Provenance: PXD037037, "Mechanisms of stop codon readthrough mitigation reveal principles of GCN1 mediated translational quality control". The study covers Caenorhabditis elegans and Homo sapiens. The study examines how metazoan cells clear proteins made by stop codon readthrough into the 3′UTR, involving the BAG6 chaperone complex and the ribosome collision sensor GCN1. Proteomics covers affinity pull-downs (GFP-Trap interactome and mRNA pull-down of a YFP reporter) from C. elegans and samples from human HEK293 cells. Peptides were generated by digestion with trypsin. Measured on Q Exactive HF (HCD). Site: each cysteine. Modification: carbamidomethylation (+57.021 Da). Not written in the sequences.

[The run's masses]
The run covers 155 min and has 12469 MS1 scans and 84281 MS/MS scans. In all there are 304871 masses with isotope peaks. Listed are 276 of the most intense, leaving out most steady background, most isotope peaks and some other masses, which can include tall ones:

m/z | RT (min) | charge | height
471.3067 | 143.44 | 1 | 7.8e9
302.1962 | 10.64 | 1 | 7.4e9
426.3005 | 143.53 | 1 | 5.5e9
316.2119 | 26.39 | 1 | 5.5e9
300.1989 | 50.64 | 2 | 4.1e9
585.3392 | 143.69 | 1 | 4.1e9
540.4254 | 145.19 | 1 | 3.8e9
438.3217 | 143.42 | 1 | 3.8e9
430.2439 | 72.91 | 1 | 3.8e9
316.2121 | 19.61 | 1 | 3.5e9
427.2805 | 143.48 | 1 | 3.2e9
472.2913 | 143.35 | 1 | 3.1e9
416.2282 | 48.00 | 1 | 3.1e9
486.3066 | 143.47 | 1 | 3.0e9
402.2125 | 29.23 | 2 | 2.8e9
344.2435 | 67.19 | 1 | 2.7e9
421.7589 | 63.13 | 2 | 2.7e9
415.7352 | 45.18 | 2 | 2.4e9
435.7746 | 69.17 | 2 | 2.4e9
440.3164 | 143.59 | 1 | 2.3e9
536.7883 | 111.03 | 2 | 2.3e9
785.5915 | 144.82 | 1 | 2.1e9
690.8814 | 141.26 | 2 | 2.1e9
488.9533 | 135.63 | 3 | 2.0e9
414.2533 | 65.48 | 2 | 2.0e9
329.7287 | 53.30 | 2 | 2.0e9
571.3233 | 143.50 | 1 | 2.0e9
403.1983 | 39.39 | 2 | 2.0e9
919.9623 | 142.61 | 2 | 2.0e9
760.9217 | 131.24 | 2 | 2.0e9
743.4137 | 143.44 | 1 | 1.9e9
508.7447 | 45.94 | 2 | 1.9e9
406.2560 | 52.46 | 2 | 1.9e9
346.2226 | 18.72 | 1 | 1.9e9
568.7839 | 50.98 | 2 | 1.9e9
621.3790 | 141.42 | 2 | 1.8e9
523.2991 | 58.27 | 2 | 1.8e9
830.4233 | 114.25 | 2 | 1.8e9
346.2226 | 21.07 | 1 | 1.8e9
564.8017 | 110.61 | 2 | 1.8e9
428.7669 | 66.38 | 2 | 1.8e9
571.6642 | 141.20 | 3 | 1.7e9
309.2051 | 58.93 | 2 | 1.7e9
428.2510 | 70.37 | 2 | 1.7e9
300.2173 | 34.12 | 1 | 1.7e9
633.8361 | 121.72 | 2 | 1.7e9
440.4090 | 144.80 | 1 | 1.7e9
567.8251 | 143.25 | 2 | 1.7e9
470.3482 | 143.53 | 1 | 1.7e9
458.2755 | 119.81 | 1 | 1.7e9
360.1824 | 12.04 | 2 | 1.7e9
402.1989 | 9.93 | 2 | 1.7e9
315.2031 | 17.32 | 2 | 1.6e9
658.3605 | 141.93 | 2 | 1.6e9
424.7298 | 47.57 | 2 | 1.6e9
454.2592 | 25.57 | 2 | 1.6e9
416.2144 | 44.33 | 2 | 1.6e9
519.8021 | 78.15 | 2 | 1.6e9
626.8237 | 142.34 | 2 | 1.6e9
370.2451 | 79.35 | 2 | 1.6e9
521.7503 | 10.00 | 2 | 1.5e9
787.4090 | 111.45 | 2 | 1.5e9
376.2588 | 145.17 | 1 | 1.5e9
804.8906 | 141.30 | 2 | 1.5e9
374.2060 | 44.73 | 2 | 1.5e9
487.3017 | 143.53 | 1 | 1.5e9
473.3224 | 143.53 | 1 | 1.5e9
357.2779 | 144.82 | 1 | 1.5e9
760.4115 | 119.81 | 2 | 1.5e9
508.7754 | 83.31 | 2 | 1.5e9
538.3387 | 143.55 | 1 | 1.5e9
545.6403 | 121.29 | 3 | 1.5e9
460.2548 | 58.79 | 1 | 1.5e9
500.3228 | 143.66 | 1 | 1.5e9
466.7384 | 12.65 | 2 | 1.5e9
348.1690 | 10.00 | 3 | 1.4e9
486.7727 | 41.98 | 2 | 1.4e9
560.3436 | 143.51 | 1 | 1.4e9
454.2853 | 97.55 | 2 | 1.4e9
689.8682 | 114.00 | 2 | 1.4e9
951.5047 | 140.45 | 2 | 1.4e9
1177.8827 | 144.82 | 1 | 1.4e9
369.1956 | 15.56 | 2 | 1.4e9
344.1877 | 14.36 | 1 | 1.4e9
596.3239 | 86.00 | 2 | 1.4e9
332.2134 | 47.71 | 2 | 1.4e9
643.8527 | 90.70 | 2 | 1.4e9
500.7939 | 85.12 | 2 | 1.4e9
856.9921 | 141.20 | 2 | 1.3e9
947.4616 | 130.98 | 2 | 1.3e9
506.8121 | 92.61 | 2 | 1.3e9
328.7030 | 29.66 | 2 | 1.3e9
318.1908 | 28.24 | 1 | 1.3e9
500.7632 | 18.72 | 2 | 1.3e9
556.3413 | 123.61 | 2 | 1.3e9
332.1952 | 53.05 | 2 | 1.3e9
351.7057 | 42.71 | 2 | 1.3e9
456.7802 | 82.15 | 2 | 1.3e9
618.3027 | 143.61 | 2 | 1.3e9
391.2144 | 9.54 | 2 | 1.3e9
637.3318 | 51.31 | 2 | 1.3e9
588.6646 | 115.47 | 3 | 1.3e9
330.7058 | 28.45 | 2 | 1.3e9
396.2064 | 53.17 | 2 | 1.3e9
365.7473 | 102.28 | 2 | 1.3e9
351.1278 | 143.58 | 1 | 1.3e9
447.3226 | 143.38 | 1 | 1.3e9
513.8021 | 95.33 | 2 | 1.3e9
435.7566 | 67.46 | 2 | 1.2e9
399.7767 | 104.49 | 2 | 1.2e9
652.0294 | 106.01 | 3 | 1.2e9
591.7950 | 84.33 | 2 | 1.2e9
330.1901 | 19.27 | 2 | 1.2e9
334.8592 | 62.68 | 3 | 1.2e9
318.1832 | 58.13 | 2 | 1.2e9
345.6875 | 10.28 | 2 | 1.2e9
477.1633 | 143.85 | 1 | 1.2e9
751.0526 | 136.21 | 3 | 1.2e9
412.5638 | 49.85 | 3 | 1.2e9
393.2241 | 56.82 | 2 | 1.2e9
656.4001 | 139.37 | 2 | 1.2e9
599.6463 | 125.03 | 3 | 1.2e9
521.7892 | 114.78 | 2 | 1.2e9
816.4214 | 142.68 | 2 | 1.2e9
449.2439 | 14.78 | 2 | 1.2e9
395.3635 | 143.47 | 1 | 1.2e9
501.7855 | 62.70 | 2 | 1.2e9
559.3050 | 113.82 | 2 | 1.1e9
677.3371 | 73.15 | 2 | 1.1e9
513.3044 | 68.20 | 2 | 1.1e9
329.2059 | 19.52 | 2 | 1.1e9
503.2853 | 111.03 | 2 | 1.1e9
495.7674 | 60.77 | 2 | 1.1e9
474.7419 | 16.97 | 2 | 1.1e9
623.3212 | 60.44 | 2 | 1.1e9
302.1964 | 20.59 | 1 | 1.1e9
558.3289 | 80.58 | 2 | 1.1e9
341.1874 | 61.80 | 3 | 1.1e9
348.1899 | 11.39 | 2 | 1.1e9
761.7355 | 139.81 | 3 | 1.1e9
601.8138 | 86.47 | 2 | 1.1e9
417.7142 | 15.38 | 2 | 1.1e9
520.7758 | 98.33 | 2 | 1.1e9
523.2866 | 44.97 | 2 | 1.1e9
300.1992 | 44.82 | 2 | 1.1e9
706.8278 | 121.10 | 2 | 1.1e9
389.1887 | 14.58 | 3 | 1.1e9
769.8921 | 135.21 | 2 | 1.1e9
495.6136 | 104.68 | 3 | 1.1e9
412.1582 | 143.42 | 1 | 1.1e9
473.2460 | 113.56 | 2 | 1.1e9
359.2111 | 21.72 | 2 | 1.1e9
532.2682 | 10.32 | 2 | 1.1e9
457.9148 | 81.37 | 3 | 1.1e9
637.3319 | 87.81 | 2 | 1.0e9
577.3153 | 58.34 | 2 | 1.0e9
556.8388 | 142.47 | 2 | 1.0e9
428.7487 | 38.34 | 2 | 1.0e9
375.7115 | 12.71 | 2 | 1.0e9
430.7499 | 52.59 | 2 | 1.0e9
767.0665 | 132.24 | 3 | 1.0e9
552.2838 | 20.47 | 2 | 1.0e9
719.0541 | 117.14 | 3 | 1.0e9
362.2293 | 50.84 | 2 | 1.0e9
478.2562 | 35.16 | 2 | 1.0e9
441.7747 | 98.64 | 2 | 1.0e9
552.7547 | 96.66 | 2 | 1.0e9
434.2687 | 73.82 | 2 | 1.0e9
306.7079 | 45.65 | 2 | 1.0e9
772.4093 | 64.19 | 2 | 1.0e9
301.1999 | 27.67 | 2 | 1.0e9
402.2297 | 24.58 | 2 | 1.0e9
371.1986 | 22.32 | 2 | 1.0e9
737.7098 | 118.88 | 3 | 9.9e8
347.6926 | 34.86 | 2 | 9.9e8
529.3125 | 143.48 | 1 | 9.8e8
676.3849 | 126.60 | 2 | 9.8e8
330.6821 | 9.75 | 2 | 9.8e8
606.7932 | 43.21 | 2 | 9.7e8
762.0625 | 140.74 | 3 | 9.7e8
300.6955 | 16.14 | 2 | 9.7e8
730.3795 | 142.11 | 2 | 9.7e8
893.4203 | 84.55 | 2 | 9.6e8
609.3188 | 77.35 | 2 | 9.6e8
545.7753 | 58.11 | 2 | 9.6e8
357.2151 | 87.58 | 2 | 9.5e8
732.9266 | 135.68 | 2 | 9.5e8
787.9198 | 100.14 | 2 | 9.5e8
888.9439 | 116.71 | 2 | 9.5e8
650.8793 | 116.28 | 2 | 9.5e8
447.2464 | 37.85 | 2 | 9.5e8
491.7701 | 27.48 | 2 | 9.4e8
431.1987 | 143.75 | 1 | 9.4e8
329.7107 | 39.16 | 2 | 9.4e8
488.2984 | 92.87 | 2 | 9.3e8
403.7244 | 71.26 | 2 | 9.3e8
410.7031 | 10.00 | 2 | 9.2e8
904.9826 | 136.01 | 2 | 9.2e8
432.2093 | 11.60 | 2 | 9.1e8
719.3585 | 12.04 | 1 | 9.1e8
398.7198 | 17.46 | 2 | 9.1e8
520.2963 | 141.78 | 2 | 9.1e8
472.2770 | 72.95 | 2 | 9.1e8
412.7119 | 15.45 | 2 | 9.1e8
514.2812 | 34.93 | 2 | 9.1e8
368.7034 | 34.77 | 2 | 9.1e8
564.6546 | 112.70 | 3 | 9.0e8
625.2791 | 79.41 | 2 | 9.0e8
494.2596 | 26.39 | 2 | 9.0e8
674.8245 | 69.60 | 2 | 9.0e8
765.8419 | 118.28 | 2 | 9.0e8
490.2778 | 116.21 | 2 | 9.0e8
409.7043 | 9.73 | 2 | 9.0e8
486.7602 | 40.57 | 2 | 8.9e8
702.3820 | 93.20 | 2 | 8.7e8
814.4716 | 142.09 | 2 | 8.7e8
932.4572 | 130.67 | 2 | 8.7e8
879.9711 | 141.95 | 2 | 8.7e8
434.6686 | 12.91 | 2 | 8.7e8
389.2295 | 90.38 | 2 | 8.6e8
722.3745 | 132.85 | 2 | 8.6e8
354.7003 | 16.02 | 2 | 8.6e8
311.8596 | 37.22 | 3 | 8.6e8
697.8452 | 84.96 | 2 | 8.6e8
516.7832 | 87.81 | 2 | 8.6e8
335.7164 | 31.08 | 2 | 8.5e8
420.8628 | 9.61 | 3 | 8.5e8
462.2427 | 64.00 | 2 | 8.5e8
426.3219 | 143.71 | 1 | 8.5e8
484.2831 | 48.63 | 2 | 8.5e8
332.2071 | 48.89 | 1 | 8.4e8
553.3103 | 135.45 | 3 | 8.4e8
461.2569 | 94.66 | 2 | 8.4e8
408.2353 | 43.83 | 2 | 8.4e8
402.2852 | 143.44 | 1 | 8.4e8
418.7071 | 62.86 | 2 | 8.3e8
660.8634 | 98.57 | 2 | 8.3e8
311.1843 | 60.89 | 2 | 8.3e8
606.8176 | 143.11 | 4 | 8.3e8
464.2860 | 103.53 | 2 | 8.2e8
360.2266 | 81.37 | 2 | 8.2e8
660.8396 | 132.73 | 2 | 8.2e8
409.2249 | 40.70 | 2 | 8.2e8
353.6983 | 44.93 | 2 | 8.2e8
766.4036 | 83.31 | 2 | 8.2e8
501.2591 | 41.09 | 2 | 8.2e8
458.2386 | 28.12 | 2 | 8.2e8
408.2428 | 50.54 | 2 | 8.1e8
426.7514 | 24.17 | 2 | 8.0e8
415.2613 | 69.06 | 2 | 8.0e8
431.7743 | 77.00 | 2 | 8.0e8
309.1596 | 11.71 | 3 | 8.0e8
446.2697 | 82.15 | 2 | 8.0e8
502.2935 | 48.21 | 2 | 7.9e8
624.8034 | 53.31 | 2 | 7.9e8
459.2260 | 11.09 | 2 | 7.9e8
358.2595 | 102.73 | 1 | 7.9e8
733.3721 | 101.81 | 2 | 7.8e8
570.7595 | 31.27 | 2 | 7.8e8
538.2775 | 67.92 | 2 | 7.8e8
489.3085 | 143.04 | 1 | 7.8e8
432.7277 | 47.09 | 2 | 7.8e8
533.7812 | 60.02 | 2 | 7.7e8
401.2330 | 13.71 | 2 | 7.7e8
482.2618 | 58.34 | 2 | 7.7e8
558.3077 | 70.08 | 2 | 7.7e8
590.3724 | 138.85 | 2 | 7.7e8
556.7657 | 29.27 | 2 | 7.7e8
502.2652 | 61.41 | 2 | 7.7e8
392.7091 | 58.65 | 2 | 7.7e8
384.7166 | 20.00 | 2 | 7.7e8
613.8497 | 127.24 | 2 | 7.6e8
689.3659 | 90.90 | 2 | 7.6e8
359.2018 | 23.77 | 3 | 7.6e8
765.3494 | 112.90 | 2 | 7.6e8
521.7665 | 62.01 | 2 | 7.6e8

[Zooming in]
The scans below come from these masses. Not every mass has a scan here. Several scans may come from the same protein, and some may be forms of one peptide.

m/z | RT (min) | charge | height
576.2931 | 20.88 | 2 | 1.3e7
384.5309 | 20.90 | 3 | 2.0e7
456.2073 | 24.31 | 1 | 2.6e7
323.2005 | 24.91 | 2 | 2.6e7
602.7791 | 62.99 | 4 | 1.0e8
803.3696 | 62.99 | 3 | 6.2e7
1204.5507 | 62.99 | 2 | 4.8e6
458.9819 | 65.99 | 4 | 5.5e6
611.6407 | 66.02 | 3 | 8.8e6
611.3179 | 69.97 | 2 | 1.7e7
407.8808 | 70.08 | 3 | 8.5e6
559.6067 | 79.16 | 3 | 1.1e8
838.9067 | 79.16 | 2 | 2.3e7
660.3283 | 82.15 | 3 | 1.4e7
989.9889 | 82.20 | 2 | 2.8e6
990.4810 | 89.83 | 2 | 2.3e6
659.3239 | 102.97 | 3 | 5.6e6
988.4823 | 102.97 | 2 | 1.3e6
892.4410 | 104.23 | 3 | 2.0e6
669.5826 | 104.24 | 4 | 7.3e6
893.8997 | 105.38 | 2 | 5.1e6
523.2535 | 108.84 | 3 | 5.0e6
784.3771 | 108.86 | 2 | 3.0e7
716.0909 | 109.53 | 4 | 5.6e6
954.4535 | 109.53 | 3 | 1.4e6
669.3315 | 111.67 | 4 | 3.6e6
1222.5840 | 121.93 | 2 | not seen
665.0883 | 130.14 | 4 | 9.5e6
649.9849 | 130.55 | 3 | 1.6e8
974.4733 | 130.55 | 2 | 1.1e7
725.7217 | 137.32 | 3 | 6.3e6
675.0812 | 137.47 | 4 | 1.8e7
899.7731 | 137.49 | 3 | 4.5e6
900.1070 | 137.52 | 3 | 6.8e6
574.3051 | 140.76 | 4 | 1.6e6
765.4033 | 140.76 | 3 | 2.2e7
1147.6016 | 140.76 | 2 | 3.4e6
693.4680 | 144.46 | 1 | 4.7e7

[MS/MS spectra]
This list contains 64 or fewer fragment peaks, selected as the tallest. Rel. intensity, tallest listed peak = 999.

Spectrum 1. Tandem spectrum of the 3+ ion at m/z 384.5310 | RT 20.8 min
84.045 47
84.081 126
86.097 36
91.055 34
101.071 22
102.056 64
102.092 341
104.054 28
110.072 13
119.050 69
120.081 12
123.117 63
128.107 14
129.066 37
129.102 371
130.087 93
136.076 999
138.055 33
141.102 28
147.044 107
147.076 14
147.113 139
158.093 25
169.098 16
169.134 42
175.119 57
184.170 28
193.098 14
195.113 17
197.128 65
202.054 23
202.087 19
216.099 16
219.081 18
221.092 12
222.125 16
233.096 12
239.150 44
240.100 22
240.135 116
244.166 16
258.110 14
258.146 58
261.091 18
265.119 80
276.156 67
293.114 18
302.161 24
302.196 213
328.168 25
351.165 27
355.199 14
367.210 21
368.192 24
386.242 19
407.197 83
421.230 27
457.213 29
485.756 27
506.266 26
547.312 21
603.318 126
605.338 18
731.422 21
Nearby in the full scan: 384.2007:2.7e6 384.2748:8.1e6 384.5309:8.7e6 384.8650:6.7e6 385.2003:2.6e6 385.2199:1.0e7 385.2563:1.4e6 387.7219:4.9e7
Putative peptide: YEQKPVMEK
Match confidence: very strong
Peak annotations: y1 (147.113) | y2 (276.156) | y3 (407.197) | y4 (506.266) | y5 (603.318) | y5++ (302.161) | y6 (731.422) | b2 (293.114) | y1-H2O (129.102) | y1-NH3 (130.087) | y2-H2O (258.146) | y7-H2O++ (421.230) | y8-H2O++ (485.756) | a2 (265.119) | int(PV-CO) (169.134) | int(PV) (197.128) | int(ME-CO) (233.096) | int(EQ-H2O) (240.100) | int(EQ) (258.110) | int(ME) (261.091) | int(PVM) (328.168) | int(PVME) (457.213) | imm E-H2O (84.045) | imm K-NH3 (84.081) | imm Q (101.071) | imm E (102.056) | imm M (104.054) | imm Y (136.076)

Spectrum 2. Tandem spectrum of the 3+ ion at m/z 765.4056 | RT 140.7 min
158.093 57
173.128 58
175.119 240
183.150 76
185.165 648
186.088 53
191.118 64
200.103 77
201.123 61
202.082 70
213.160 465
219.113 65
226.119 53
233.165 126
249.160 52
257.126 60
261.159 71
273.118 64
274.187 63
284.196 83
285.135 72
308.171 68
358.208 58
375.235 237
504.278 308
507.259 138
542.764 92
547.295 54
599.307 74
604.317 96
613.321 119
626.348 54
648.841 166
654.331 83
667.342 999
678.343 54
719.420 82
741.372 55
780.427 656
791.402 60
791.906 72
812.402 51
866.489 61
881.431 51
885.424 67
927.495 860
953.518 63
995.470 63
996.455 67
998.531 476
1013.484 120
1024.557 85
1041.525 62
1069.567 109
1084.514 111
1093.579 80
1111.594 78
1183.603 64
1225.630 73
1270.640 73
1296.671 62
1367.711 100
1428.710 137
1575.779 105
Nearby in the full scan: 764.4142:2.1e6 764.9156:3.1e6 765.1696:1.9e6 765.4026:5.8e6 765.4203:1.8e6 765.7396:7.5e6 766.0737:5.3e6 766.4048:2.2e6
Putative peptide: VLAQGIHFSASNAAFLYETVR
Match confidence: very strong
Peak annotations: y1 (175.119) | y2 (274.187) | y3 (375.235) | y4 (504.278) | y5 (667.342) | y6 (780.427) | y7 (927.495) | y8 (998.531) | y9 (1069.567) | y10 (1183.603) | y11 (1270.640) | y13 (1428.710) | y14 (1575.779) | y19++ (1041.525) | b2 (213.160) | b3 (284.196) | b7 (719.420) | b8 (866.489) | b9 (953.518) | b10 (1024.557) | b11 (1111.594) | b12 (1225.630) | b12++ (613.321) | b13 (1296.671) | b13++ (648.841) | b14 (1367.711) | y1-NH3 (158.093) | y3-NH3 (358.208) | b11-H2O (1093.579) | b11-H2O++ (547.295) | b12-H2O++ (604.317) | a2 (185.165) | int(TV-CO) (173.128) | int(QG) (186.088) | int(AF-CO) (191.118) | int(AQ) (200.103) | int(TV) (201.123) | int(SN) (202.082) | int(AF) (219.113) | int(FL-CO) (233.165) | int(AQG) (257.126) | int(FL) (261.159) | int(ASN) (273.118) | int(HF) (285.135) | int(GIH) (308.171)

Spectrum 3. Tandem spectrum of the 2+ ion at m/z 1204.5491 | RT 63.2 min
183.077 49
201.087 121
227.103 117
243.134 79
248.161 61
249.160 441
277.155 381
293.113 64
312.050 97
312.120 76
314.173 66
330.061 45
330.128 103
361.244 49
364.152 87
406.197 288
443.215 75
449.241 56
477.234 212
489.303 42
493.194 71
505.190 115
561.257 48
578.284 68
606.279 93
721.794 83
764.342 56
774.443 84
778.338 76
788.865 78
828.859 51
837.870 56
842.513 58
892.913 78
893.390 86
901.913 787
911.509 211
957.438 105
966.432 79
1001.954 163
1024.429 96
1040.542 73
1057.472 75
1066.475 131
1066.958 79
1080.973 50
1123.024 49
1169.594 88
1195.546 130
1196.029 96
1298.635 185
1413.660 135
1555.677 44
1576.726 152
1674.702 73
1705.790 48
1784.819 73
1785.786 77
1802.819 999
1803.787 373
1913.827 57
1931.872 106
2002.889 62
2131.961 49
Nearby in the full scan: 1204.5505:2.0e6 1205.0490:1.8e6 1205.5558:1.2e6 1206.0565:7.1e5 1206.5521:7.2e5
Putative peptide: YLEAEPEYDEEEHREQITK
Match confidence: very strong
Peak annotations: y2 (248.161) | y3 (361.244) | y4 (489.303) | y6 (774.443) | y7 (911.509) | y8 (1040.542) | y9 (1169.594) | y10 (1298.635) | y11 (1413.660) | y12 (1576.726) | y12++ (788.865) | y14 (1802.819) | y14++ (901.913) | y15 (1931.872) | y15++ (966.432) | y16 (2002.889) | y16++ (1001.954) | y17 (2131.961) | y17++ (1066.475) | y18++ (1123.024) | b2 (277.155) | b3 (406.197) | b4 (477.234) | b5 (606.279) | b16++ (1024.429) | b17++ (1080.973) | y14-H2O (1784.819) | y14-NH3 (1785.786) | y14-H2O++ (892.913) | y14-NH3++ (893.390) | y15-H2O++ (957.438) | y17-H2O++ (1057.472) | a2 (249.160) | a4 (449.241) | a5 (578.284) | precursor-H2O++ (1195.546) | precursor-NH3++ (1196.029) | int(EA-H2O) (183.077) | int(EA) (201.087) | int(EP) (227.103) | int(LE) (243.134) | int(EY) (293.113) | int(EAE-H2O) (312.120) | int(LEA) (314.173) | int(EAE) (330.128) | int(LEAE) (443.215) | int(PEYD) (505.190)

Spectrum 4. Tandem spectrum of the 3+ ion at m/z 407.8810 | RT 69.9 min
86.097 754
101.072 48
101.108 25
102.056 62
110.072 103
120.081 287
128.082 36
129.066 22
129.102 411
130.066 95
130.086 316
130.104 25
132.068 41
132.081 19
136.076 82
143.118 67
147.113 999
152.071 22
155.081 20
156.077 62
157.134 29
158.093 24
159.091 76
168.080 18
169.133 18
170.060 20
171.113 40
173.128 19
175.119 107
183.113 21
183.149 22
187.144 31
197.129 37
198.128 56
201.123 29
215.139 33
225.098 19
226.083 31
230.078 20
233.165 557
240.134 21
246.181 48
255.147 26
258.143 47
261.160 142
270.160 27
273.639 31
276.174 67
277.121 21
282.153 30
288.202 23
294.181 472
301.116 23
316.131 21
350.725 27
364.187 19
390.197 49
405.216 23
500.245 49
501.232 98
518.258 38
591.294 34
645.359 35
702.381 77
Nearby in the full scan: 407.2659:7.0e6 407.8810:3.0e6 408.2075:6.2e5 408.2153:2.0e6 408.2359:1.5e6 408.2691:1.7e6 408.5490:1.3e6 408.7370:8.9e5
Putative peptide: KFEWLQNEK
Match confidence: very strong
Peak annotations: y1 (147.113) | y3 (390.197) | y4 (518.258) | b2 (276.174) | b3 (405.216) | b4 (591.294) | y1-H2O (129.102) | y1-NH3 (130.086) | y2-H2O (258.143) | y2-NH3++ (130.066) | y4-H2O (500.245) | y4-NH3 (501.232) | a1 (101.108) | int(FE) (277.121) | int(EW) (316.131) | imm L/I (86.097) | imm Q (101.072) | imm E (102.056) | imm F (120.081) | imm W (159.091)

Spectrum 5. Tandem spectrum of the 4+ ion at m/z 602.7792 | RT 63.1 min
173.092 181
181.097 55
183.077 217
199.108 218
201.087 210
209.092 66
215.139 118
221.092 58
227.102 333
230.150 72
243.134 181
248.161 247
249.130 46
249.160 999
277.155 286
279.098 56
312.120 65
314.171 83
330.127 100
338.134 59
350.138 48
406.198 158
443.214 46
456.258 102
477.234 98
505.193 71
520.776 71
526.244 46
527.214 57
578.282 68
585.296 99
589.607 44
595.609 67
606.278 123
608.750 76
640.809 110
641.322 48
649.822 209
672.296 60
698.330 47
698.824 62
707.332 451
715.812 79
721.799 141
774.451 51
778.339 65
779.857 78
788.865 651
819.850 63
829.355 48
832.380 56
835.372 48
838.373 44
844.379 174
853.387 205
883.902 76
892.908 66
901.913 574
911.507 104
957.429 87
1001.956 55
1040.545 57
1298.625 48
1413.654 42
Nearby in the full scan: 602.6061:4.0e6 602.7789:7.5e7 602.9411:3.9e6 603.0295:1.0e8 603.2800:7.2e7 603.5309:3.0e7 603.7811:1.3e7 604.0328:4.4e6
The same neutral mass as scan 3, in a different charge state and at about the same time. Recurring here: that scan's y6, y7, y8, y10, y11, y12++, y14++ and y16++.
Putative peptide: YLEAEPEYDEEEHREQITK
Match confidence: very strong
Peak annotations: y2 (248.161) | y6 (774.451) | y7 (911.507) | y7++ (456.258) | y8 (1040.545) | y8++ (520.776) | y9++ (585.296) | y10 (1298.625) | y10++ (649.822) | y11 (1413.654) | y11++ (707.332) | y12++ (788.865) | y12+++ (526.244) | y13++ (853.387) | y14++ (901.913) | y16++ (1001.956) | b2 (277.155) | b3 (406.198) | b4 (477.234) | b5 (606.278) | b7 (832.380) | y2-H2O (230.150) | y10-H2O++ (640.809) | y11-H2O++ (698.330) | y11-NH3++ (698.824) | y12-H2O++ (779.857) | y13-H2O++ (844.379) | y14-H2O++ (892.908) | y15-H2O++ (957.429) | a2 (249.160) | a5 (578.282) | int(EA-CO) (173.092) | int(EA-H2O) (183.077) | int(EP-CO) (199.108) | int(EA) (201.087) | int(EP-H2O) (209.092) | int(IT) (215.139) | int(EP) (227.102) | int(LE) (243.134) | int(YD) (279.098) | int(EAE-H2O) (312.120) | int(LEA) (314.171) | int(EAE) (330.127) | int(LEAE) (443.214) | int(PEYD) (505.193)

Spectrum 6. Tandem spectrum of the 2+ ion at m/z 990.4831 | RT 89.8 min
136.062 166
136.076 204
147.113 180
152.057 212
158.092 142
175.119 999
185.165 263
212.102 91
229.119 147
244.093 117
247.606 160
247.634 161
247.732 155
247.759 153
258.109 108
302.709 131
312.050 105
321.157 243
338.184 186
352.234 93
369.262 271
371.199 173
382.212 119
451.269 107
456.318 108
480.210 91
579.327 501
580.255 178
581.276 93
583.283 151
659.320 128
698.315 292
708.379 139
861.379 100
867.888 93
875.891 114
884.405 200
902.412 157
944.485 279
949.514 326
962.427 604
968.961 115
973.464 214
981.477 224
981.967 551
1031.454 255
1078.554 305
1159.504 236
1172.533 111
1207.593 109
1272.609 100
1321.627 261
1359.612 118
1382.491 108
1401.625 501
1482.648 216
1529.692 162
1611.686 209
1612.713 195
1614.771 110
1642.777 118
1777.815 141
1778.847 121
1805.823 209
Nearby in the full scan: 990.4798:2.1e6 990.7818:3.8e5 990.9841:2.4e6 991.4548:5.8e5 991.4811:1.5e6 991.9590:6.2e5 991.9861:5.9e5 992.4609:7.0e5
Putative peptide: VLRECN(+0.98)EEQLEQIYR
Match confidence: moderate
Peak annotations: y1 (175.119) | y2 (338.184) | y3 (451.269) | y4 (579.327) | y5 (708.379) | y7 (949.514) | y8 (1078.554) | y9 (1207.593) | y11 (1482.648) | y12 (1611.686) | y13++ (884.405) | b3 (369.262) | b7 (902.412) | b8 (1031.454) | b9 (1159.504) | b9++ (580.255) | b10 (1272.609) | b11 (1401.625) | b12 (1529.692) | b13 (1642.777) | b14 (1805.823) | y1-NH3 (158.092) | y2-NH3 (321.157) | y13-NH3++ (875.891) | b3-NH3 (352.234) | a2 (185.165) | precursor-H2O++ (981.477) | precursor-NH3++ (981.967) | int(EQ) (258.109) | imm Y (136.076)

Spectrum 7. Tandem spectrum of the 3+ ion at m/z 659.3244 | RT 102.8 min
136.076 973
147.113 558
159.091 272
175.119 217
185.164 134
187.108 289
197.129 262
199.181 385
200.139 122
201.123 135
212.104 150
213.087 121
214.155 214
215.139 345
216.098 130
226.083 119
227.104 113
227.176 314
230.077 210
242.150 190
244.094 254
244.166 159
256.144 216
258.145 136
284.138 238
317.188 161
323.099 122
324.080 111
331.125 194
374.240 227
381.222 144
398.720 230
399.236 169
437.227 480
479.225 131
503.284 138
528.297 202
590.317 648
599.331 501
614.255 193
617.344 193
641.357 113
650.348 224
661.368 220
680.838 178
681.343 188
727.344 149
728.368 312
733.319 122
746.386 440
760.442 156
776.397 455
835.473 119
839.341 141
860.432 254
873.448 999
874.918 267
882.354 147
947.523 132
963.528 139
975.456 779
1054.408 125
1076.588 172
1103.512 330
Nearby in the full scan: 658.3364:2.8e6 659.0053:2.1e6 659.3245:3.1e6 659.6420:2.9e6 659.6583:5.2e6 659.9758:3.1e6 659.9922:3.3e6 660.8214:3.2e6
Putative peptide: EIRFAENDQPWSENIK
Match confidence: very strong
Peak annotations: y1 (147.113) | y3 (374.240) | y4 (503.284) | y5 (590.317) | y6 (776.397) | y7 (873.448) | y7++ (437.227) | b3 (399.236) | b5 (617.344) | b6 (746.386) | b7 (860.432) | b8 (975.456) | b9 (1103.512) | b3-H2O (381.222) | b4-H2O (528.297) | b5-H2O (599.331) | b6-H2O (728.368) | b8-H2O++ (479.225) | a2 (215.139) | int(EN-CO) (216.098) | int(EN-H2O) (226.083) | int(ND) (230.077) | int(EN) (244.094) | int(PW-CO) (256.144) | int(PW) (284.138) | int(SEN) (331.125) | int(PWSEN) (614.255) | int(PWSENI) (727.344) | imm W (159.091)

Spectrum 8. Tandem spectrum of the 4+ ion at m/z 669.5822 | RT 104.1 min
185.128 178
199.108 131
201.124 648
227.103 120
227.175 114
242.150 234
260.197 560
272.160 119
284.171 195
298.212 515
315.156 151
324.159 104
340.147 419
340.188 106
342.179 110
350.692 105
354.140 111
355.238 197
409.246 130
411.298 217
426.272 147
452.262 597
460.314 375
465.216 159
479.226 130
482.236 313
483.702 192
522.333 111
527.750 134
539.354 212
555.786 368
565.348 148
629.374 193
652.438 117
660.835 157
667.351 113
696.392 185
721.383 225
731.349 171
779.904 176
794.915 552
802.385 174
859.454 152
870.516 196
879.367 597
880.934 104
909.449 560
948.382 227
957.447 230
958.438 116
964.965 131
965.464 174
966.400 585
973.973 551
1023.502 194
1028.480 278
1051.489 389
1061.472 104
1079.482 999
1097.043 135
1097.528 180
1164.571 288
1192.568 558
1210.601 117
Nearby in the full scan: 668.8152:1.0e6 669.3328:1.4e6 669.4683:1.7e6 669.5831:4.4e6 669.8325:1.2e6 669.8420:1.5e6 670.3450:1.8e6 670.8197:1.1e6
Putative peptide: TVAPDARQYPEPIEM(+15.99)TYMLPAHK isolated at M+1
Match confidence: moderate
Not ruled out: TVAPDARQYPEP(+15.99)IEMTYMLPAHK isolated at M+1 - very weak; TVAP(+15.99)DARQYPEPIEMTYMLPAHK isolated at M+1 - very weak; TVAPDARQYP(+15.99)EPIEMTYMLPAHK isolated at M+1 - very weak
Peak annotations for the first candidate: y2 (284.171) | y4 (452.262) | y5 (565.348) | y6 (696.392) | y7 (859.454) | b2 (201.124) | b3 (272.160) | y6-NH3++ (340.188) | y15-H2O++ (909.449) | y16-NH3++ (973.973) | b11-H2O (1210.601) | int(PEP) (324.159) | int(PDARQY) (731.349)

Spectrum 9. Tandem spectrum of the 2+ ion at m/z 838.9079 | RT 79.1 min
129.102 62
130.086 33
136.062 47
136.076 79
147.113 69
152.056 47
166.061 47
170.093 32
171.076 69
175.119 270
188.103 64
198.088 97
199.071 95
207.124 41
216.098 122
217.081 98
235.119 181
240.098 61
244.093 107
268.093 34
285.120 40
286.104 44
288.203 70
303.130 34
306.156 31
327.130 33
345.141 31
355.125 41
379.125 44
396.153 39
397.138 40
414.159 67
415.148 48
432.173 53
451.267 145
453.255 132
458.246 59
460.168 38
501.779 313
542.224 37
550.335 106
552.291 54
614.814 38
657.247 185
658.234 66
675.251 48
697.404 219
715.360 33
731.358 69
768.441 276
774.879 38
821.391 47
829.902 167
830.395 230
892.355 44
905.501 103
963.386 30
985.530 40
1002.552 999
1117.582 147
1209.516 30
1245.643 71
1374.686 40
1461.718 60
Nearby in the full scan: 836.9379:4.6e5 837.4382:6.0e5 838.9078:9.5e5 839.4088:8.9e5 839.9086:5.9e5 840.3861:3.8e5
Putative peptide: QSSEQDPHAFVYIR
Match confidence: very strong
Peak annotations: y1 (175.119) | y2 (288.203) | y3 (451.267) | y4 (550.335) | y5 (697.404) | y6 (768.441) | y7 (905.501) | y7++ (453.255) | y8 (1002.552) | y8++ (501.779) | y9 (1117.582) | y10 (1245.643) | y11 (1374.686) | y12 (1461.718) | y12++ (731.358) | y13++ (774.879) | b2 (216.098) | b3 (303.130) | b4 (432.173) | y8-NH3 (985.530) | y10-NH3++ (614.814) | b2-H2O (198.088) | b2-NH3 (199.071) | b3-H2O (285.120) | b3-NH3 (286.104) | b4-H2O (414.159) | b4-NH3 (415.148) | b5-H2O (542.224) | b6-H2O (657.247) | b6-NH3 (658.234) | b9-NH3 (963.386) | b11-NH3 (1209.516) | a2 (188.103) | precursor-H2O++ (829.902) | precursor-NH3++ (830.395) | int(PH-CO) (207.124) | int(SE) (217.081) | int(PH) (235.119) | int(QD) (244.093) | int(PHA) (306.156) | int(SEQ-H2O) (327.130) | int(SEQ) (345.141) | int(SEQD) (460.168) | int(PHAFV) (552.291) | int(PHAFVY) (715.360) | imm Y (136.076)

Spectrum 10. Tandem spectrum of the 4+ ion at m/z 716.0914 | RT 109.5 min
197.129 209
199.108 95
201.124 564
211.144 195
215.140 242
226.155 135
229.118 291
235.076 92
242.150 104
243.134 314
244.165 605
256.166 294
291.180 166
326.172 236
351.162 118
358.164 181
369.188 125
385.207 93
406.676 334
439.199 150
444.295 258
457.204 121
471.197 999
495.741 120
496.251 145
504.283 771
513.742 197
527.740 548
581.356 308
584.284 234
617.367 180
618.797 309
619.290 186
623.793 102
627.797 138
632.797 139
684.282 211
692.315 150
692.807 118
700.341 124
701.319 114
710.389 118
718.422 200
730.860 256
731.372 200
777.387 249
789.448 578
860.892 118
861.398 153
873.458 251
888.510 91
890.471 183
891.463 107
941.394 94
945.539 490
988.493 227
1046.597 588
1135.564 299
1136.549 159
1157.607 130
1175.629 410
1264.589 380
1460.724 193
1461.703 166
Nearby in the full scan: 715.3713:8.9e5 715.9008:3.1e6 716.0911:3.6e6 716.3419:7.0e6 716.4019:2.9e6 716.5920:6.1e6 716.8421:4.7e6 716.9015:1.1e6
Putative peptide: M(+15.99)NREHQELLSM(+15.99)PVEFDYEHGLVR
Match confidence: very strong
Peak annotations: y4 (444.295) | y5 (581.356) | y5++ (291.180) | y6 (710.389) | y7 (873.458) | y8 (988.493) | y9 (1135.564) | y10 (1264.589) | y10++ (632.797) | y12 (1460.724) | y12++ (730.860) | b5 (684.282) | b6++ (406.676) | b7 (941.394) | b7++ (471.197) | b8++ (527.740) | b9++ (584.284) | b10++ (627.797) | b11++ (701.319) | y10-H2O++ (623.793) | b10-H2O++ (618.797) | b10-NH3++ (619.290) | b11-H2O++ (692.315) | b11-NH3++ (692.807) | int(PVE) (326.172)

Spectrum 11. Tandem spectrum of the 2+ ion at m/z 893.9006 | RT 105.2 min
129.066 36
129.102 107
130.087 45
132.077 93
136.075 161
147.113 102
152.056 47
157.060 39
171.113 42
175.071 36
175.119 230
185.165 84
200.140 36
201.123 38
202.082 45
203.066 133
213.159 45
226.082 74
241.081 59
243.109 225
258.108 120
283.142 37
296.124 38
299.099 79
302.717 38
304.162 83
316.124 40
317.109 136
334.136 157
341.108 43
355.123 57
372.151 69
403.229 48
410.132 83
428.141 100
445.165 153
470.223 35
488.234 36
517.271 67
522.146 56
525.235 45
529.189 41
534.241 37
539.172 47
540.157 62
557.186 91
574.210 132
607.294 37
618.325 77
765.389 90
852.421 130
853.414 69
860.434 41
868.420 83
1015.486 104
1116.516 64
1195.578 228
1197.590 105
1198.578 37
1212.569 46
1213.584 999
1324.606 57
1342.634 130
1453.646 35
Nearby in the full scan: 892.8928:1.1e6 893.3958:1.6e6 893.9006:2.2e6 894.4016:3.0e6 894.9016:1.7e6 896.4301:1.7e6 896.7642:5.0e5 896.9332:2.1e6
Putative peptide: no reliable match

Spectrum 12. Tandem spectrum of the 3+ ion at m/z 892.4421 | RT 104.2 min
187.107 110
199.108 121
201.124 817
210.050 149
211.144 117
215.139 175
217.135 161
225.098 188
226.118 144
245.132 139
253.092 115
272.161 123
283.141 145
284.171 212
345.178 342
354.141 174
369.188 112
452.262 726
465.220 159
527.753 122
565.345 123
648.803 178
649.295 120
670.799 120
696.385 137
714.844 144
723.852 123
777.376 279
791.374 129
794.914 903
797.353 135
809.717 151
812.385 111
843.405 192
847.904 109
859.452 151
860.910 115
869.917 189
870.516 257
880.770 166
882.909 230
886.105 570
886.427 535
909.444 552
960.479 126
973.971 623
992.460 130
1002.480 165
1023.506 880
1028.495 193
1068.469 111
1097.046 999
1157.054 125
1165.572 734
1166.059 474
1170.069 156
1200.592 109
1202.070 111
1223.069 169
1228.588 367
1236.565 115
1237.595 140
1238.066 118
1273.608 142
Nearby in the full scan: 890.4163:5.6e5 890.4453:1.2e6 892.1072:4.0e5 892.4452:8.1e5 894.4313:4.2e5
Putative peptide: TVAPDARQYPEPIEM(+15.99)TYMLPAHK isolated at M+1
Match confidence: very strong
Peak annotations: y2 (284.171) | y4 (452.262) | y5 (565.345) | y6 (696.385) | y7 (859.452) | y8 (960.479) | y10 (1236.565) | y12++ (723.852) | y20++ (1202.070) | y21++ (1237.595) | b2 (201.124) | b3 (272.161) | b9 (1002.480) | b11 (1228.588) | y12-H2O++ (714.844) | y15-H2O++ (909.444) | y16-NH3++ (973.971) | y20-CH4SO++ (1170.069) | a11 (1200.592) | precursor-H2O+++ (886.105) | precursor-NH3+++ (886.427)

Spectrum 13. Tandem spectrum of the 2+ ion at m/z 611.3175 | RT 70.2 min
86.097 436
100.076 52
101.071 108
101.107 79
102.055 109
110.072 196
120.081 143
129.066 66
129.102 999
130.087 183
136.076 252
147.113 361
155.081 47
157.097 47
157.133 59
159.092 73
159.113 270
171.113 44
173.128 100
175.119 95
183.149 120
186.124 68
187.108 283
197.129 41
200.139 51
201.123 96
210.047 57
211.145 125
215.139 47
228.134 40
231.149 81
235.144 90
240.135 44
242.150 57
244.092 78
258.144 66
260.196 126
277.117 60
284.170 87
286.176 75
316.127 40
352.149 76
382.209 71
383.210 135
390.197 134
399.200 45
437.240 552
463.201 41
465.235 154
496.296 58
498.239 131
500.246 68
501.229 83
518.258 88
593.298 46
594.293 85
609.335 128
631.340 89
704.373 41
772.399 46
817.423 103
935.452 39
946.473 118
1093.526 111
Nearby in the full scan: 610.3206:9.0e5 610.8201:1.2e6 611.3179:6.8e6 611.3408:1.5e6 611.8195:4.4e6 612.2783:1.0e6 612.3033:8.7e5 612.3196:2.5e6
Same neutral mass as scan 4, at another charge and at about the same time. Shared peaks include scan 4's y1, y3 and y4.
Putative peptide: KFEWLQNEK
Match confidence: very strong
Peak annotations: y1 (147.113) | y3 (390.197) | y4 (518.258) | y5 (631.340) | y6 (817.423) | y8 (1093.526) | b5 (704.373) | b7 (946.473) | y1-H2O (129.102) | y1-NH3 (130.087) | y2-H2O (258.144) | y4-H2O (500.246) | y4-NH3 (501.229) | b7-NH3++ (465.235) | a1 (101.107) | imm L/I (86.097) | imm Q (101.071) | imm E (102.055) | imm F (120.081) | imm W (159.092)

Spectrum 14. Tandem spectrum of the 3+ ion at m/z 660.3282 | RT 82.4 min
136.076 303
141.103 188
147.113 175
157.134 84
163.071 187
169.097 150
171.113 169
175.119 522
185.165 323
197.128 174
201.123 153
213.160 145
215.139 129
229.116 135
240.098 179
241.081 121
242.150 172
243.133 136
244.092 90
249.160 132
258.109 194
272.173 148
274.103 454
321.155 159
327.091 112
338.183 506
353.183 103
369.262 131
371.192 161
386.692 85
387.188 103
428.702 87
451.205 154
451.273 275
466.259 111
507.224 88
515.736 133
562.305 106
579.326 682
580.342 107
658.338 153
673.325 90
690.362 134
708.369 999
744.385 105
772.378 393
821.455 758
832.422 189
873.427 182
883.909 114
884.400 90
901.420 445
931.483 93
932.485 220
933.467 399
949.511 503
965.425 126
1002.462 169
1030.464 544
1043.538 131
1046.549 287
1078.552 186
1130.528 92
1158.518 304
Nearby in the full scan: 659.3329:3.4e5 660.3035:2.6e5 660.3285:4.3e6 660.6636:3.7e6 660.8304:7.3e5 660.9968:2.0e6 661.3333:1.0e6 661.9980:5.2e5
Putative peptide: VLRECNEEQLEQIYR
Match confidence: very strong
Peak annotations: y1 (175.119) | y2 (338.183) | y4 (579.326) | y5 (708.369) | y6 (821.455) | y7 (949.511) | y8 (1078.552) | y13++ (883.909) | b2 (213.160) | b3 (369.262) | b5 (658.338) | b6 (772.378) | b6++ (386.692) | b7 (901.420) | b8 (1030.464) | b8++ (515.736) | b9 (1158.518) | y2-NH3 (321.155) | y4-NH3 (562.305) | y5-H2O (690.362) | y7-NH3 (932.485) | y7-H2O++ (466.259) | b7-NH3 (884.400) | b8-NH3++ (507.224) | a2 (185.165) | a6 (744.385) | a7 (873.427) | a8 (1002.462) | a9 (1130.528) | int(LE-CO) (215.139) | int(EQ-H2O) (240.098) | int(QL) (242.150) | int(LE) (243.133) | int(NE) (244.092) | int(EQ) (258.109) | int(EQL-H2O) (353.183) | int(EQL) (371.192) | imm Y (136.076)

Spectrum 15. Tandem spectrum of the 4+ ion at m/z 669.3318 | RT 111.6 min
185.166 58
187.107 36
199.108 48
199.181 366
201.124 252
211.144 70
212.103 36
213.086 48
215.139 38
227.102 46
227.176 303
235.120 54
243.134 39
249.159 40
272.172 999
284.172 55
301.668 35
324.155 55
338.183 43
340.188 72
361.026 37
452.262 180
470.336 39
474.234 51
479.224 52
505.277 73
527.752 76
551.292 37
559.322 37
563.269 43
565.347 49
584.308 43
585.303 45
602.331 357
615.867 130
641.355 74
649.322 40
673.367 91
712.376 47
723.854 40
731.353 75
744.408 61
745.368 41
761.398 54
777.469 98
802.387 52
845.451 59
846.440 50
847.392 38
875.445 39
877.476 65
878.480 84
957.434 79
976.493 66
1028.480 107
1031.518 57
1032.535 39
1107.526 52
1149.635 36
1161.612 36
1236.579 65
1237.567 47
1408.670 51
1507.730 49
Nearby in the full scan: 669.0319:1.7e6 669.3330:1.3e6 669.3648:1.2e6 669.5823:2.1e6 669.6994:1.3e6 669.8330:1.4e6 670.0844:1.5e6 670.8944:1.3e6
Putative peptide: TVAPDARQYPEPIEMTYM(+15.99)LPAHK
Match confidence: strong
Peak annotations: y2 (284.172) | y4 (452.262) | y5 (565.347) | y6 (712.376) | y7 (875.445) | y8 (976.493) | y9 (1107.526) | y10 (1236.579) | y12++ (723.854) | b2 (201.124) | y3-NH3 (338.183)
Looks chimeric with: ILSLHVNPTGETAAPPNFK, 3+, precursor 669.36. Ions: b2 (227.176) | y4 (505.277) | y5 (602.331) | y6 (673.367) | y7 (744.408) | y8 (845.451) | y10 (1031.518)

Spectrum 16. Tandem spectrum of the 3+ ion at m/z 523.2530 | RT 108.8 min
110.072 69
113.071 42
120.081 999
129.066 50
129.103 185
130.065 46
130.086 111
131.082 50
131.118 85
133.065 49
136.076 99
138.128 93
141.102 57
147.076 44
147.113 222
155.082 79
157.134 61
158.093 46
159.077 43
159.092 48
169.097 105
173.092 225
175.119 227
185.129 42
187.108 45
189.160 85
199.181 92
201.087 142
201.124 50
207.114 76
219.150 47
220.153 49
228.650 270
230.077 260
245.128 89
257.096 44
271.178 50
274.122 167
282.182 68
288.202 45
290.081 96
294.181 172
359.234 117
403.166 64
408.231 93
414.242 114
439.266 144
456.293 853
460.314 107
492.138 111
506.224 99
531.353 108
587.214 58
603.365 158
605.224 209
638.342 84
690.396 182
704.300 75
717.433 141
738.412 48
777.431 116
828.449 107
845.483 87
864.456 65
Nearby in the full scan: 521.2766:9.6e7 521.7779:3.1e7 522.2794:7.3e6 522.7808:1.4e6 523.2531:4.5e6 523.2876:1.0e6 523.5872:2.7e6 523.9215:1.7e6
Putative peptide: LCESDVSSSFPALR
Match confidence: very strong
Peak annotations: y1 (175.119) | y2 (288.202) | y3 (359.234) | y4 (456.293) | y4++ (228.650) | y5 (603.365) | y6 (690.396) | y7 (777.431) | y8 (864.456) | b2 (274.122) | b3 (403.166) | b5 (605.224) | b6 (704.300) | y1-NH3 (158.093) | y2-NH3 (271.178) | y4-NH3 (439.266) | b5-H2O (587.214) | int(PA-CO) (141.102) | int(AL-CO) (157.134) | int(PA) (169.097) | int(AL) (185.129) | int(VS) (187.108) | int(FP) (245.128) | int(PAL) (282.182) | int(CE) (290.081) | int(CESD) (492.138) | imm F (120.081)

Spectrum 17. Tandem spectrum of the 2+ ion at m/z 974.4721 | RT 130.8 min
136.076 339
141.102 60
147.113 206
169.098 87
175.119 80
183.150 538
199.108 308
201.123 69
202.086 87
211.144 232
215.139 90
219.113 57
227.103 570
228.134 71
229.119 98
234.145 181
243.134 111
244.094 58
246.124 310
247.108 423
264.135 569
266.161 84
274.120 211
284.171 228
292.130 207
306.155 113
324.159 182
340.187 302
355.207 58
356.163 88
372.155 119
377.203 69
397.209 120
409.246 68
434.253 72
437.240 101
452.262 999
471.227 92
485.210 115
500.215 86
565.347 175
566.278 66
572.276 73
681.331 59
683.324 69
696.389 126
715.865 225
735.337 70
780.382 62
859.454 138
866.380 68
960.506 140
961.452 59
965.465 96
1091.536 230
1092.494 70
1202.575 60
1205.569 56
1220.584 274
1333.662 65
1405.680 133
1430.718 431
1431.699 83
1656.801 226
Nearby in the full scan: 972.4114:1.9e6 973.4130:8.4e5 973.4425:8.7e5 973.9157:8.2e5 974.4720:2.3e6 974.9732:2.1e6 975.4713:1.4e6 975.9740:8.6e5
Compared with scan 15, this peptide measures about 726.37 Da lighter. Shared peaks include that scan's y2, y4 and y5.
Putative peptide: QYPEPIEMTYMLPAHK
Match confidence: very strong
Peak annotations: y1 (147.113) | y2 (284.171) | y3 (355.207) | y4 (452.262) | y5 (565.347) | y6 (696.389) | y7 (859.454) | y8 (960.506) | y9 (1091.536) | y10 (1220.584) | y11 (1333.662) | y12 (1430.718) | y12++ (715.865) | y13++ (780.382) | y14 (1656.801) | b2 (292.130) | y2-H2O (266.161) | y4-H2O (434.253) | y10-H2O (1202.575) | b2-H2O (274.120) | b3-NH3 (372.155) | b4-H2O (500.215) | a2 (264.135) | precursor-H2O++ (965.465) | int(PA-CO) (141.102) | int(PA) (169.098) | int(PI-CO) (183.150) | int(PE-CO) (199.108) | int(PI) (211.144) | int(IE-CO) (215.139) | int(PE) (227.103) | int(IE) (243.134) | int(PAH) (306.155) | int(EPI) (340.187) | int(PEPI) (437.240) | int(PIEM) (471.227) | int(PIEMT) (572.276) | int(PIEMTY) (735.337) | imm Y (136.076)

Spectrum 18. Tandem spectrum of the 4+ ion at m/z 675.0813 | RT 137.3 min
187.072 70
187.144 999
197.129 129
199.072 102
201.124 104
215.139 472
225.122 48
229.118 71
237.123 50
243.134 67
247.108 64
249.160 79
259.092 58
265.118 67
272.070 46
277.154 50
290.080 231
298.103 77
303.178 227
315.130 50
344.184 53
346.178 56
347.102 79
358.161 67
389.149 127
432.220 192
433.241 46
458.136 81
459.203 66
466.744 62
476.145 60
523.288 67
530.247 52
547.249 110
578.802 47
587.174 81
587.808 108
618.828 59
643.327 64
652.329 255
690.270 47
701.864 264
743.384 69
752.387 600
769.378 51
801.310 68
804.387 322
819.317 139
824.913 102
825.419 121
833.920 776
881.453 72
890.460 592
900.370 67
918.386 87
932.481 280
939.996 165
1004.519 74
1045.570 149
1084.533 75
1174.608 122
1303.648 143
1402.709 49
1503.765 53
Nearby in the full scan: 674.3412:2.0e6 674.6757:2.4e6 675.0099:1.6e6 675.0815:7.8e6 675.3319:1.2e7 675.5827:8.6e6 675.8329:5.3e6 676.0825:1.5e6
Putative peptide: TLEGECEVLYTVEEIKKEDEQR
Match confidence: very strong
Peak annotations: y2 (303.178) | y3 (432.220) | y4 (547.249) | y6 (804.387) | y7 (932.481) | y7++ (466.744) | y8 (1045.570) | y8++ (523.288) | y9 (1174.608) | y9++ (587.808) | y10 (1303.648) | y10++ (652.329) | y11 (1402.709) | y11++ (701.864) | y12 (1503.765) | y12++ (752.387) | y13++ (833.920) | y14++ (890.460) | y15++ (939.996) | y16++ (1004.519) | y17++ (1084.533) | b2 (215.139) | b3 (344.184) | b5 (530.247) | b6 (690.270) | b7 (819.317) | b8 (918.386) | y9-H2O++ (578.802) | y10-H2O++ (643.327) | y12-H2O++ (743.384) | y13-H2O++ (824.913) | y14-H2O++ (881.453) | b2-H2O (197.129) | b7-H2O (801.310) | b8-H2O (900.370) | a2 (187.144) | int(EG) (187.072) | int(TV) (201.124) | int(LE-H2O) (225.122) | int(EV) (229.118) | int(YT-CO) (237.123) | int(LE) (243.134) | int(YT-H2O) (247.108) | int(LY-CO) (249.160) | int(EE) (259.092) | int(YT) (265.118) | int(EC-H2O) (272.070) | int(LY) (277.154) | int(EC) (290.080) | int(GEC) (347.102) | int(VEE) (358.161) | int(CEV) (389.149) | int(EGEC) (476.145) | y13-H2O++ iso1 (825.419)

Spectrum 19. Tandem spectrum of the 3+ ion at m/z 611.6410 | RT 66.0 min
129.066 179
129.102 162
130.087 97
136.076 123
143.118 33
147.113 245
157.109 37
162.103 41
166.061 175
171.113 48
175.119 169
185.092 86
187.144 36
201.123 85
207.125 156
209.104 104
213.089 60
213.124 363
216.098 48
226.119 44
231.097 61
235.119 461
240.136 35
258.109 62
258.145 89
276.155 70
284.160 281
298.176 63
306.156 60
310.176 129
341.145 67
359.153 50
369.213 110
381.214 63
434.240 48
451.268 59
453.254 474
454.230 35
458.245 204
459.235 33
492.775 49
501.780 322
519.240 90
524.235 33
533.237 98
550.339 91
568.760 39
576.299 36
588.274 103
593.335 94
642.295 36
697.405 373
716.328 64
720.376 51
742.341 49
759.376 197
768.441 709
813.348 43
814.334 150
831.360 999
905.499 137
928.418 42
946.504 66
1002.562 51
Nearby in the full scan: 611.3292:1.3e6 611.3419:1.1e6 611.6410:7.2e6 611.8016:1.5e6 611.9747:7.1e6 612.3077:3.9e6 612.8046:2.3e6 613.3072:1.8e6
Against scan 9, the neutral mass is about 156.10 Da heavier. The peaks in common include scan 9's y3, y4, y5, y6, y7, y7++, y8 and y8++. Moved by the same mass: scan 9's b3 to 459.235 (b4 here), b4 to 588.274 (b5 here).
Putative peptide: RQSSEQDPHAFVYIR
Match confidence: very strong
Peak annotations: y1 (175.119) | y3 (451.268) | y4 (550.339) | y5 (697.405) | y6 (768.441) | y7 (905.499) | y7++ (453.254) | y8 (1002.562) | y8++ (501.780) | b4 (459.235) | b5 (588.274) | b6 (716.328) | b7 (831.360) | b8 (928.418) | b9++ (533.237) | b10++ (568.760) | b11++ (642.295) | y1-H2O (157.109) | y3-NH3 (434.240) | b7-H2O (813.348) | b7-NH3 (814.334) | b9-H2O++ (524.235) | int(DP-CO) (185.092) | int(PH-CO) (207.125) | int(HA) (209.104) | int(DP) (213.089) | int(QS) (216.098) | int(PH) (235.119) | int(EQ) (258.109) | int(PHA) (306.156) | int(QDP) (341.145) | imm Y (136.076)

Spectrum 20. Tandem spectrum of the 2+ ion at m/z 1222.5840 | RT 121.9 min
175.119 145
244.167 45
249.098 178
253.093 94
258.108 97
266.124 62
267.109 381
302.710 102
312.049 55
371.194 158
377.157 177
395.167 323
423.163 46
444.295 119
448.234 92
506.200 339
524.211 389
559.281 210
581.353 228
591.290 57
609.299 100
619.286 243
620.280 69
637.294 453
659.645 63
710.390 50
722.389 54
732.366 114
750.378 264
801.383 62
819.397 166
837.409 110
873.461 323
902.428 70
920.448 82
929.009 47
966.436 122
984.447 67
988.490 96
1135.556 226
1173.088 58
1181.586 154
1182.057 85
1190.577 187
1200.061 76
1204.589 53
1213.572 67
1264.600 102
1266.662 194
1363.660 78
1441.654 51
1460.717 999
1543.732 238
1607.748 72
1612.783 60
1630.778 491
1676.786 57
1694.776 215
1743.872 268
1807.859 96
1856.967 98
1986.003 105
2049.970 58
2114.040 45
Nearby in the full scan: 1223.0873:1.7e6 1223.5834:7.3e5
Against scan 10, the neutral mass is about 417.18 Da lighter. Shared peaks include scan 10's y4, y5, y6, y7, y8, y9, y10 and y12. Moved by the same mass: that scan's b7 to 524.211 (b4 here).
Putative peptide: EHQELLSM(+15.99)PVEFDYEHGLVR
Match confidence: very strong
Peak annotations: y1 (175.119) | y4 (444.295) | y5 (581.353) | y6 (710.390) | y7 (873.461) | y8 (988.490) | y9 (1135.556) | y10 (1264.600) | y11 (1363.660) | y12 (1460.717) | y13 (1607.748) | y14 (1694.776) | y15 (1807.859) | y17 (2049.970) | b2 (267.109) | b3 (395.167) | b4 (524.211) | b5 (637.294) | b6 (750.378) | b7 (837.409) | b8 (984.447) | y14-CH4SO (1630.778) | y14-H2O (1676.786) | y15-CH4SO (1743.872) | y17-CH4SO (1986.003) | b2-H2O (249.098) | b3-H2O (377.157) | b4-H2O (506.200) | b5-H2O (619.286) | b6-H2O (732.366) | b7-H2O (819.397) | b8-CH4SO (920.448) | b8-H2O (966.436) | a5 (609.299) | precursor-CH4SO++ (1190.577) | precursor-H2O++ (1213.572) | int(QE) (258.108) | int(HQ) (266.124) | int(QEL) (371.194)

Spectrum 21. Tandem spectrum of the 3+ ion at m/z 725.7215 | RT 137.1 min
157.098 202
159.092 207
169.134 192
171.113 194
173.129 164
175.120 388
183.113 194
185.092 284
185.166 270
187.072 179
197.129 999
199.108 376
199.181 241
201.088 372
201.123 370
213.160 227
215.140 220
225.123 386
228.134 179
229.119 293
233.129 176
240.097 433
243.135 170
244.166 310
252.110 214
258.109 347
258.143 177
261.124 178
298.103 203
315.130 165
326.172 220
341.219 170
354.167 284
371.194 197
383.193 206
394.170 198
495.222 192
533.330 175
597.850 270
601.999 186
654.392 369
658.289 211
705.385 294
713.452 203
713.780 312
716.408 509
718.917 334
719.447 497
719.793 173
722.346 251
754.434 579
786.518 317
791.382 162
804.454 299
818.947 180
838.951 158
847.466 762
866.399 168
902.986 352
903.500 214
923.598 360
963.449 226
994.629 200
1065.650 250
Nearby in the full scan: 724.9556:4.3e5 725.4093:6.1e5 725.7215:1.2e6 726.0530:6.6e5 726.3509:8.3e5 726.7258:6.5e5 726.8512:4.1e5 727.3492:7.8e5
Putative peptide: (-17.03)-QIEQGEAELEAAHTVARIVK
Match confidence: very strong
Peak annotations: y7 (786.518) | y10 (1065.650) | y10++ (533.330) | y11++ (597.850) | y12++ (654.392) | y13++ (718.917) | y14++ (754.434) | y15++ (818.947) | y16++ (847.466) | b2 (225.123) | b3 (354.167) | y16-NH3++ (838.951) | y17-NH3++ (902.986) | b9-H2O (963.449) | a2 (197.129) | a3 (326.172) | int(GEA-H2O) (240.097) | int(GEA) (258.109) | int(EQG) (315.130) | int(IEQ) (371.194)

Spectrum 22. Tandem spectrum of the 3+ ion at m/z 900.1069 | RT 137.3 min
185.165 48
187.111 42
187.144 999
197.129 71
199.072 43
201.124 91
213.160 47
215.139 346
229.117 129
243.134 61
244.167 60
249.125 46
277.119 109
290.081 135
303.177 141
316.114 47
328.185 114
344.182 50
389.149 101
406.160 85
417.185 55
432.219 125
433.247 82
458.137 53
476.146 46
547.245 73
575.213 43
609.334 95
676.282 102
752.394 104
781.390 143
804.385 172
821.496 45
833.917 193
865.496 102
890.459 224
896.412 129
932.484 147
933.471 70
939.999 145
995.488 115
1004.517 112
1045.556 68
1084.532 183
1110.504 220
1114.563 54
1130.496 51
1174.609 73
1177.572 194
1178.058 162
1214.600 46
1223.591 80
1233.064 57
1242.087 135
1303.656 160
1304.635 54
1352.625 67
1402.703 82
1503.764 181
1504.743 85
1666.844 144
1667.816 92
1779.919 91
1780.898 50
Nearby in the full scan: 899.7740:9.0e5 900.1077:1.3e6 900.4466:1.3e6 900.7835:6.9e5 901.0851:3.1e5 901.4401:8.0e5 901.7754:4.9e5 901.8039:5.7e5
Putative peptide: TLEGECEVLYTVEEIKKEDEQR isolated at M+1
Match confidence: very strong
Peak annotations: y2 (303.177) | y3 (432.219) | y4 (547.245) | y5 (676.282) | y6 (804.385) | y7 (932.484) | y8 (1045.556) | y9 (1174.609) | y10 (1303.656) | y11 (1402.703) | y12 (1503.764) | y12++ (752.394) | y13 (1666.844) | y13++ (833.917) | y14 (1779.919) | y14++ (890.459) | y15++ (939.999) | y16++ (1004.517) | y17++ (1084.532) | y19++ (1177.572) | y20++ (1242.087) | b2 (215.139) | b3 (344.182) | y20-H2O++ (1233.064) | b2-H2O (197.129) | a2 (187.144) | int(VL-CO) (185.165) | int(TV) (201.124) | int(VL) (213.160) | int(EV) (229.117) | int(LE) (243.134) | int(EC) (290.081) | int(EGE) (316.114) | int(CEV) (389.149) | int(EGEC) (476.146)

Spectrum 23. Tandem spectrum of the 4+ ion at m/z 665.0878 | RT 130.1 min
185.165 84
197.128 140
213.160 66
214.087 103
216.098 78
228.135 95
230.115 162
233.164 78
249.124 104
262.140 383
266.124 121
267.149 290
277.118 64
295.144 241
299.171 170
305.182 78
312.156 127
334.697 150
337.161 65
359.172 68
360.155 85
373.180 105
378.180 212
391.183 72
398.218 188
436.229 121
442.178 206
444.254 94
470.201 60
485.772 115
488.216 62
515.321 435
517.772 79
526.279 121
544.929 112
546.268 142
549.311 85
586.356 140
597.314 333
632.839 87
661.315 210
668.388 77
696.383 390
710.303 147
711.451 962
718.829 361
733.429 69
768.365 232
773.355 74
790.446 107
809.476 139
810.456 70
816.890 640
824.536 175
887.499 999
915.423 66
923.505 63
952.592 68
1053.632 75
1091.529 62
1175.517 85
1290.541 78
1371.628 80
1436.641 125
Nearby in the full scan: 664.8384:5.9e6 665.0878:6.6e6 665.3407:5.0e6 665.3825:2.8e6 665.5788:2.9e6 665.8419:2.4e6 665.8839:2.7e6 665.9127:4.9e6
Putative peptide: FLHQAVLNTPVDTEIRMNWEDK isolated at M+1
Match confidence: very strong
Peak annotations: y2 (262.140) | y3 (391.183) | y8 (1091.529) | y8++ (546.268) | y10++ (661.315) | y11 (1436.641) | y11++ (718.829) | y12++ (768.365) | y13++ (816.890) | y13+++ (544.929) | b3 (398.218) | b4 (526.279) | b5 (597.314) | b6 (696.383) | b7 (809.476) | b8 (923.505) | y15-H2O++ (915.423) | a2 (233.164) | a6 (668.388) | int(QAV) (299.171) | int(PVD) (312.156) | int(HQA) (337.161) | int(HQAV) (436.229)

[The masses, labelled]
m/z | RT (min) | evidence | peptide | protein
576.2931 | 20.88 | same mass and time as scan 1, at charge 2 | YEQKPVMEK | vit-6
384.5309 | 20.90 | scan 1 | YEQKPVMEK | vit-6
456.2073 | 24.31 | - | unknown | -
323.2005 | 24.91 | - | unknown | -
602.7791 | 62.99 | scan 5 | YLEAEPEYDEEEHREQITK | vit-6
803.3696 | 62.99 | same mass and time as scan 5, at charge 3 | YLEAEPEYDEEEHREQITK | vit-6
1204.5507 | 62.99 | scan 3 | YLEAEPEYDEEEHREQITK | vit-6
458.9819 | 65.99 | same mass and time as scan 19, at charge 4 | RQSSEQDPHAFVYIR | vit-6
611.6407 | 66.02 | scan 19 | RQSSEQDPHAFVYIR | vit-6
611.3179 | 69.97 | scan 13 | KFEWLQNEK | vit-6
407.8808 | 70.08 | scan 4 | KFEWLQNEK | vit-6
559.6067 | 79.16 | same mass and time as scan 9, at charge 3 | QSSEQDPHAFVYIR | vit-6
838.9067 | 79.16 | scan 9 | QSSEQDPHAFVYIR | vit-6
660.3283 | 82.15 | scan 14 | VLRECNEEQLEQIYR | vit-6
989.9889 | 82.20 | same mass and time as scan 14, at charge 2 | VLRECNEEQLEQIYR | vit-6
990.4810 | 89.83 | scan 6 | VLRECN(+0.98)EEQLEQIYR (uncertain) | vit-6, if the peptide is right
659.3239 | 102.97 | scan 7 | EIRFAENDQPWSENIK | vit-6
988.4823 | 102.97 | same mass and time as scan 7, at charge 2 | EIRFAENDQPWSENIK | vit-6
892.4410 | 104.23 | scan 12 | TVAPDARQYPEPIEM(+15.99)TYMLPAHK isolated at M+1 | vit-6
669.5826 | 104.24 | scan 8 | TVAPDARQYPEPIEM(+15.99)TYMLPAHK isolated at M+1 (site uncertain) | vit-6
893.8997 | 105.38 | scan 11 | unknown | -
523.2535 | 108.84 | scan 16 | LCESDVSSSFPALR | vit-6
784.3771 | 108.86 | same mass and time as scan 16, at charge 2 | LCESDVSSSFPALR | vit-6
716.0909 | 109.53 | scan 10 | M(+15.99)NREHQELLSM(+15.99)PVEFDYEHGLVR | vit-6
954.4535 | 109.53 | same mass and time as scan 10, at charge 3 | M(+15.99)NREHQELLSM(+15.99)PVEFDYEHGLVR | vit-6
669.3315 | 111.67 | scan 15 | TVAPDARQYPEPIEMTYM(+15.99)LPAHK | vit-6
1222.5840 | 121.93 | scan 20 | EHQELLSM(+15.99)PVEFDYEHGLVR | vit-6
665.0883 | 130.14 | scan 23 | FLHQAVLNTPVDTEIRMNWEDK isolated at M+1 | vit-6
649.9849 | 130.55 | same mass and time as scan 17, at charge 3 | QYPEPIEMTYMLPAHK | vit-6
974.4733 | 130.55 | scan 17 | QYPEPIEMTYMLPAHK | vit-6
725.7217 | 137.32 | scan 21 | (-17.03)-QIEQGEAELEAAHTVARIVK | vit-6
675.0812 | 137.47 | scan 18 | TLEGECEVLYTVEEIKKEDEQR | vit-6
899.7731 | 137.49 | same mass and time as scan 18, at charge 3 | TLEGECEVLYTVEEIKKEDEQR | vit-6
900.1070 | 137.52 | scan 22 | TLEGECEVLYTVEEIKKEDEQR isolated at M+1 | vit-6
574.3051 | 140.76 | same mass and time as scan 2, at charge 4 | VLAQGIHFSASNAAFLYETVR | vit-6
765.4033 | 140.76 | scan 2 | VLAQGIHFSASNAAFLYETVR | vit-6
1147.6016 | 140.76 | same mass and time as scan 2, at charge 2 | VLAQGIHFSASNAAFLYETVR | vit-6
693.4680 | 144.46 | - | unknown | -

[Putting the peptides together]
- Scans 1, 2, 3, 4, 5, 7, 8, 9, 10, 12, 13, 14, 15, 16, 17, 18, 19, 20, 21, 22 and 23: 16 peptides of Vitellogenin-6 (vit-6, P18948). These scans cover residues 111-149, 187-208, 360-394, 467-480, 790-804, 841-861, 933-954, 983-1005, 1082-1109 and 1323-1331 of its 1651 residues. Scan 6 may belong here too.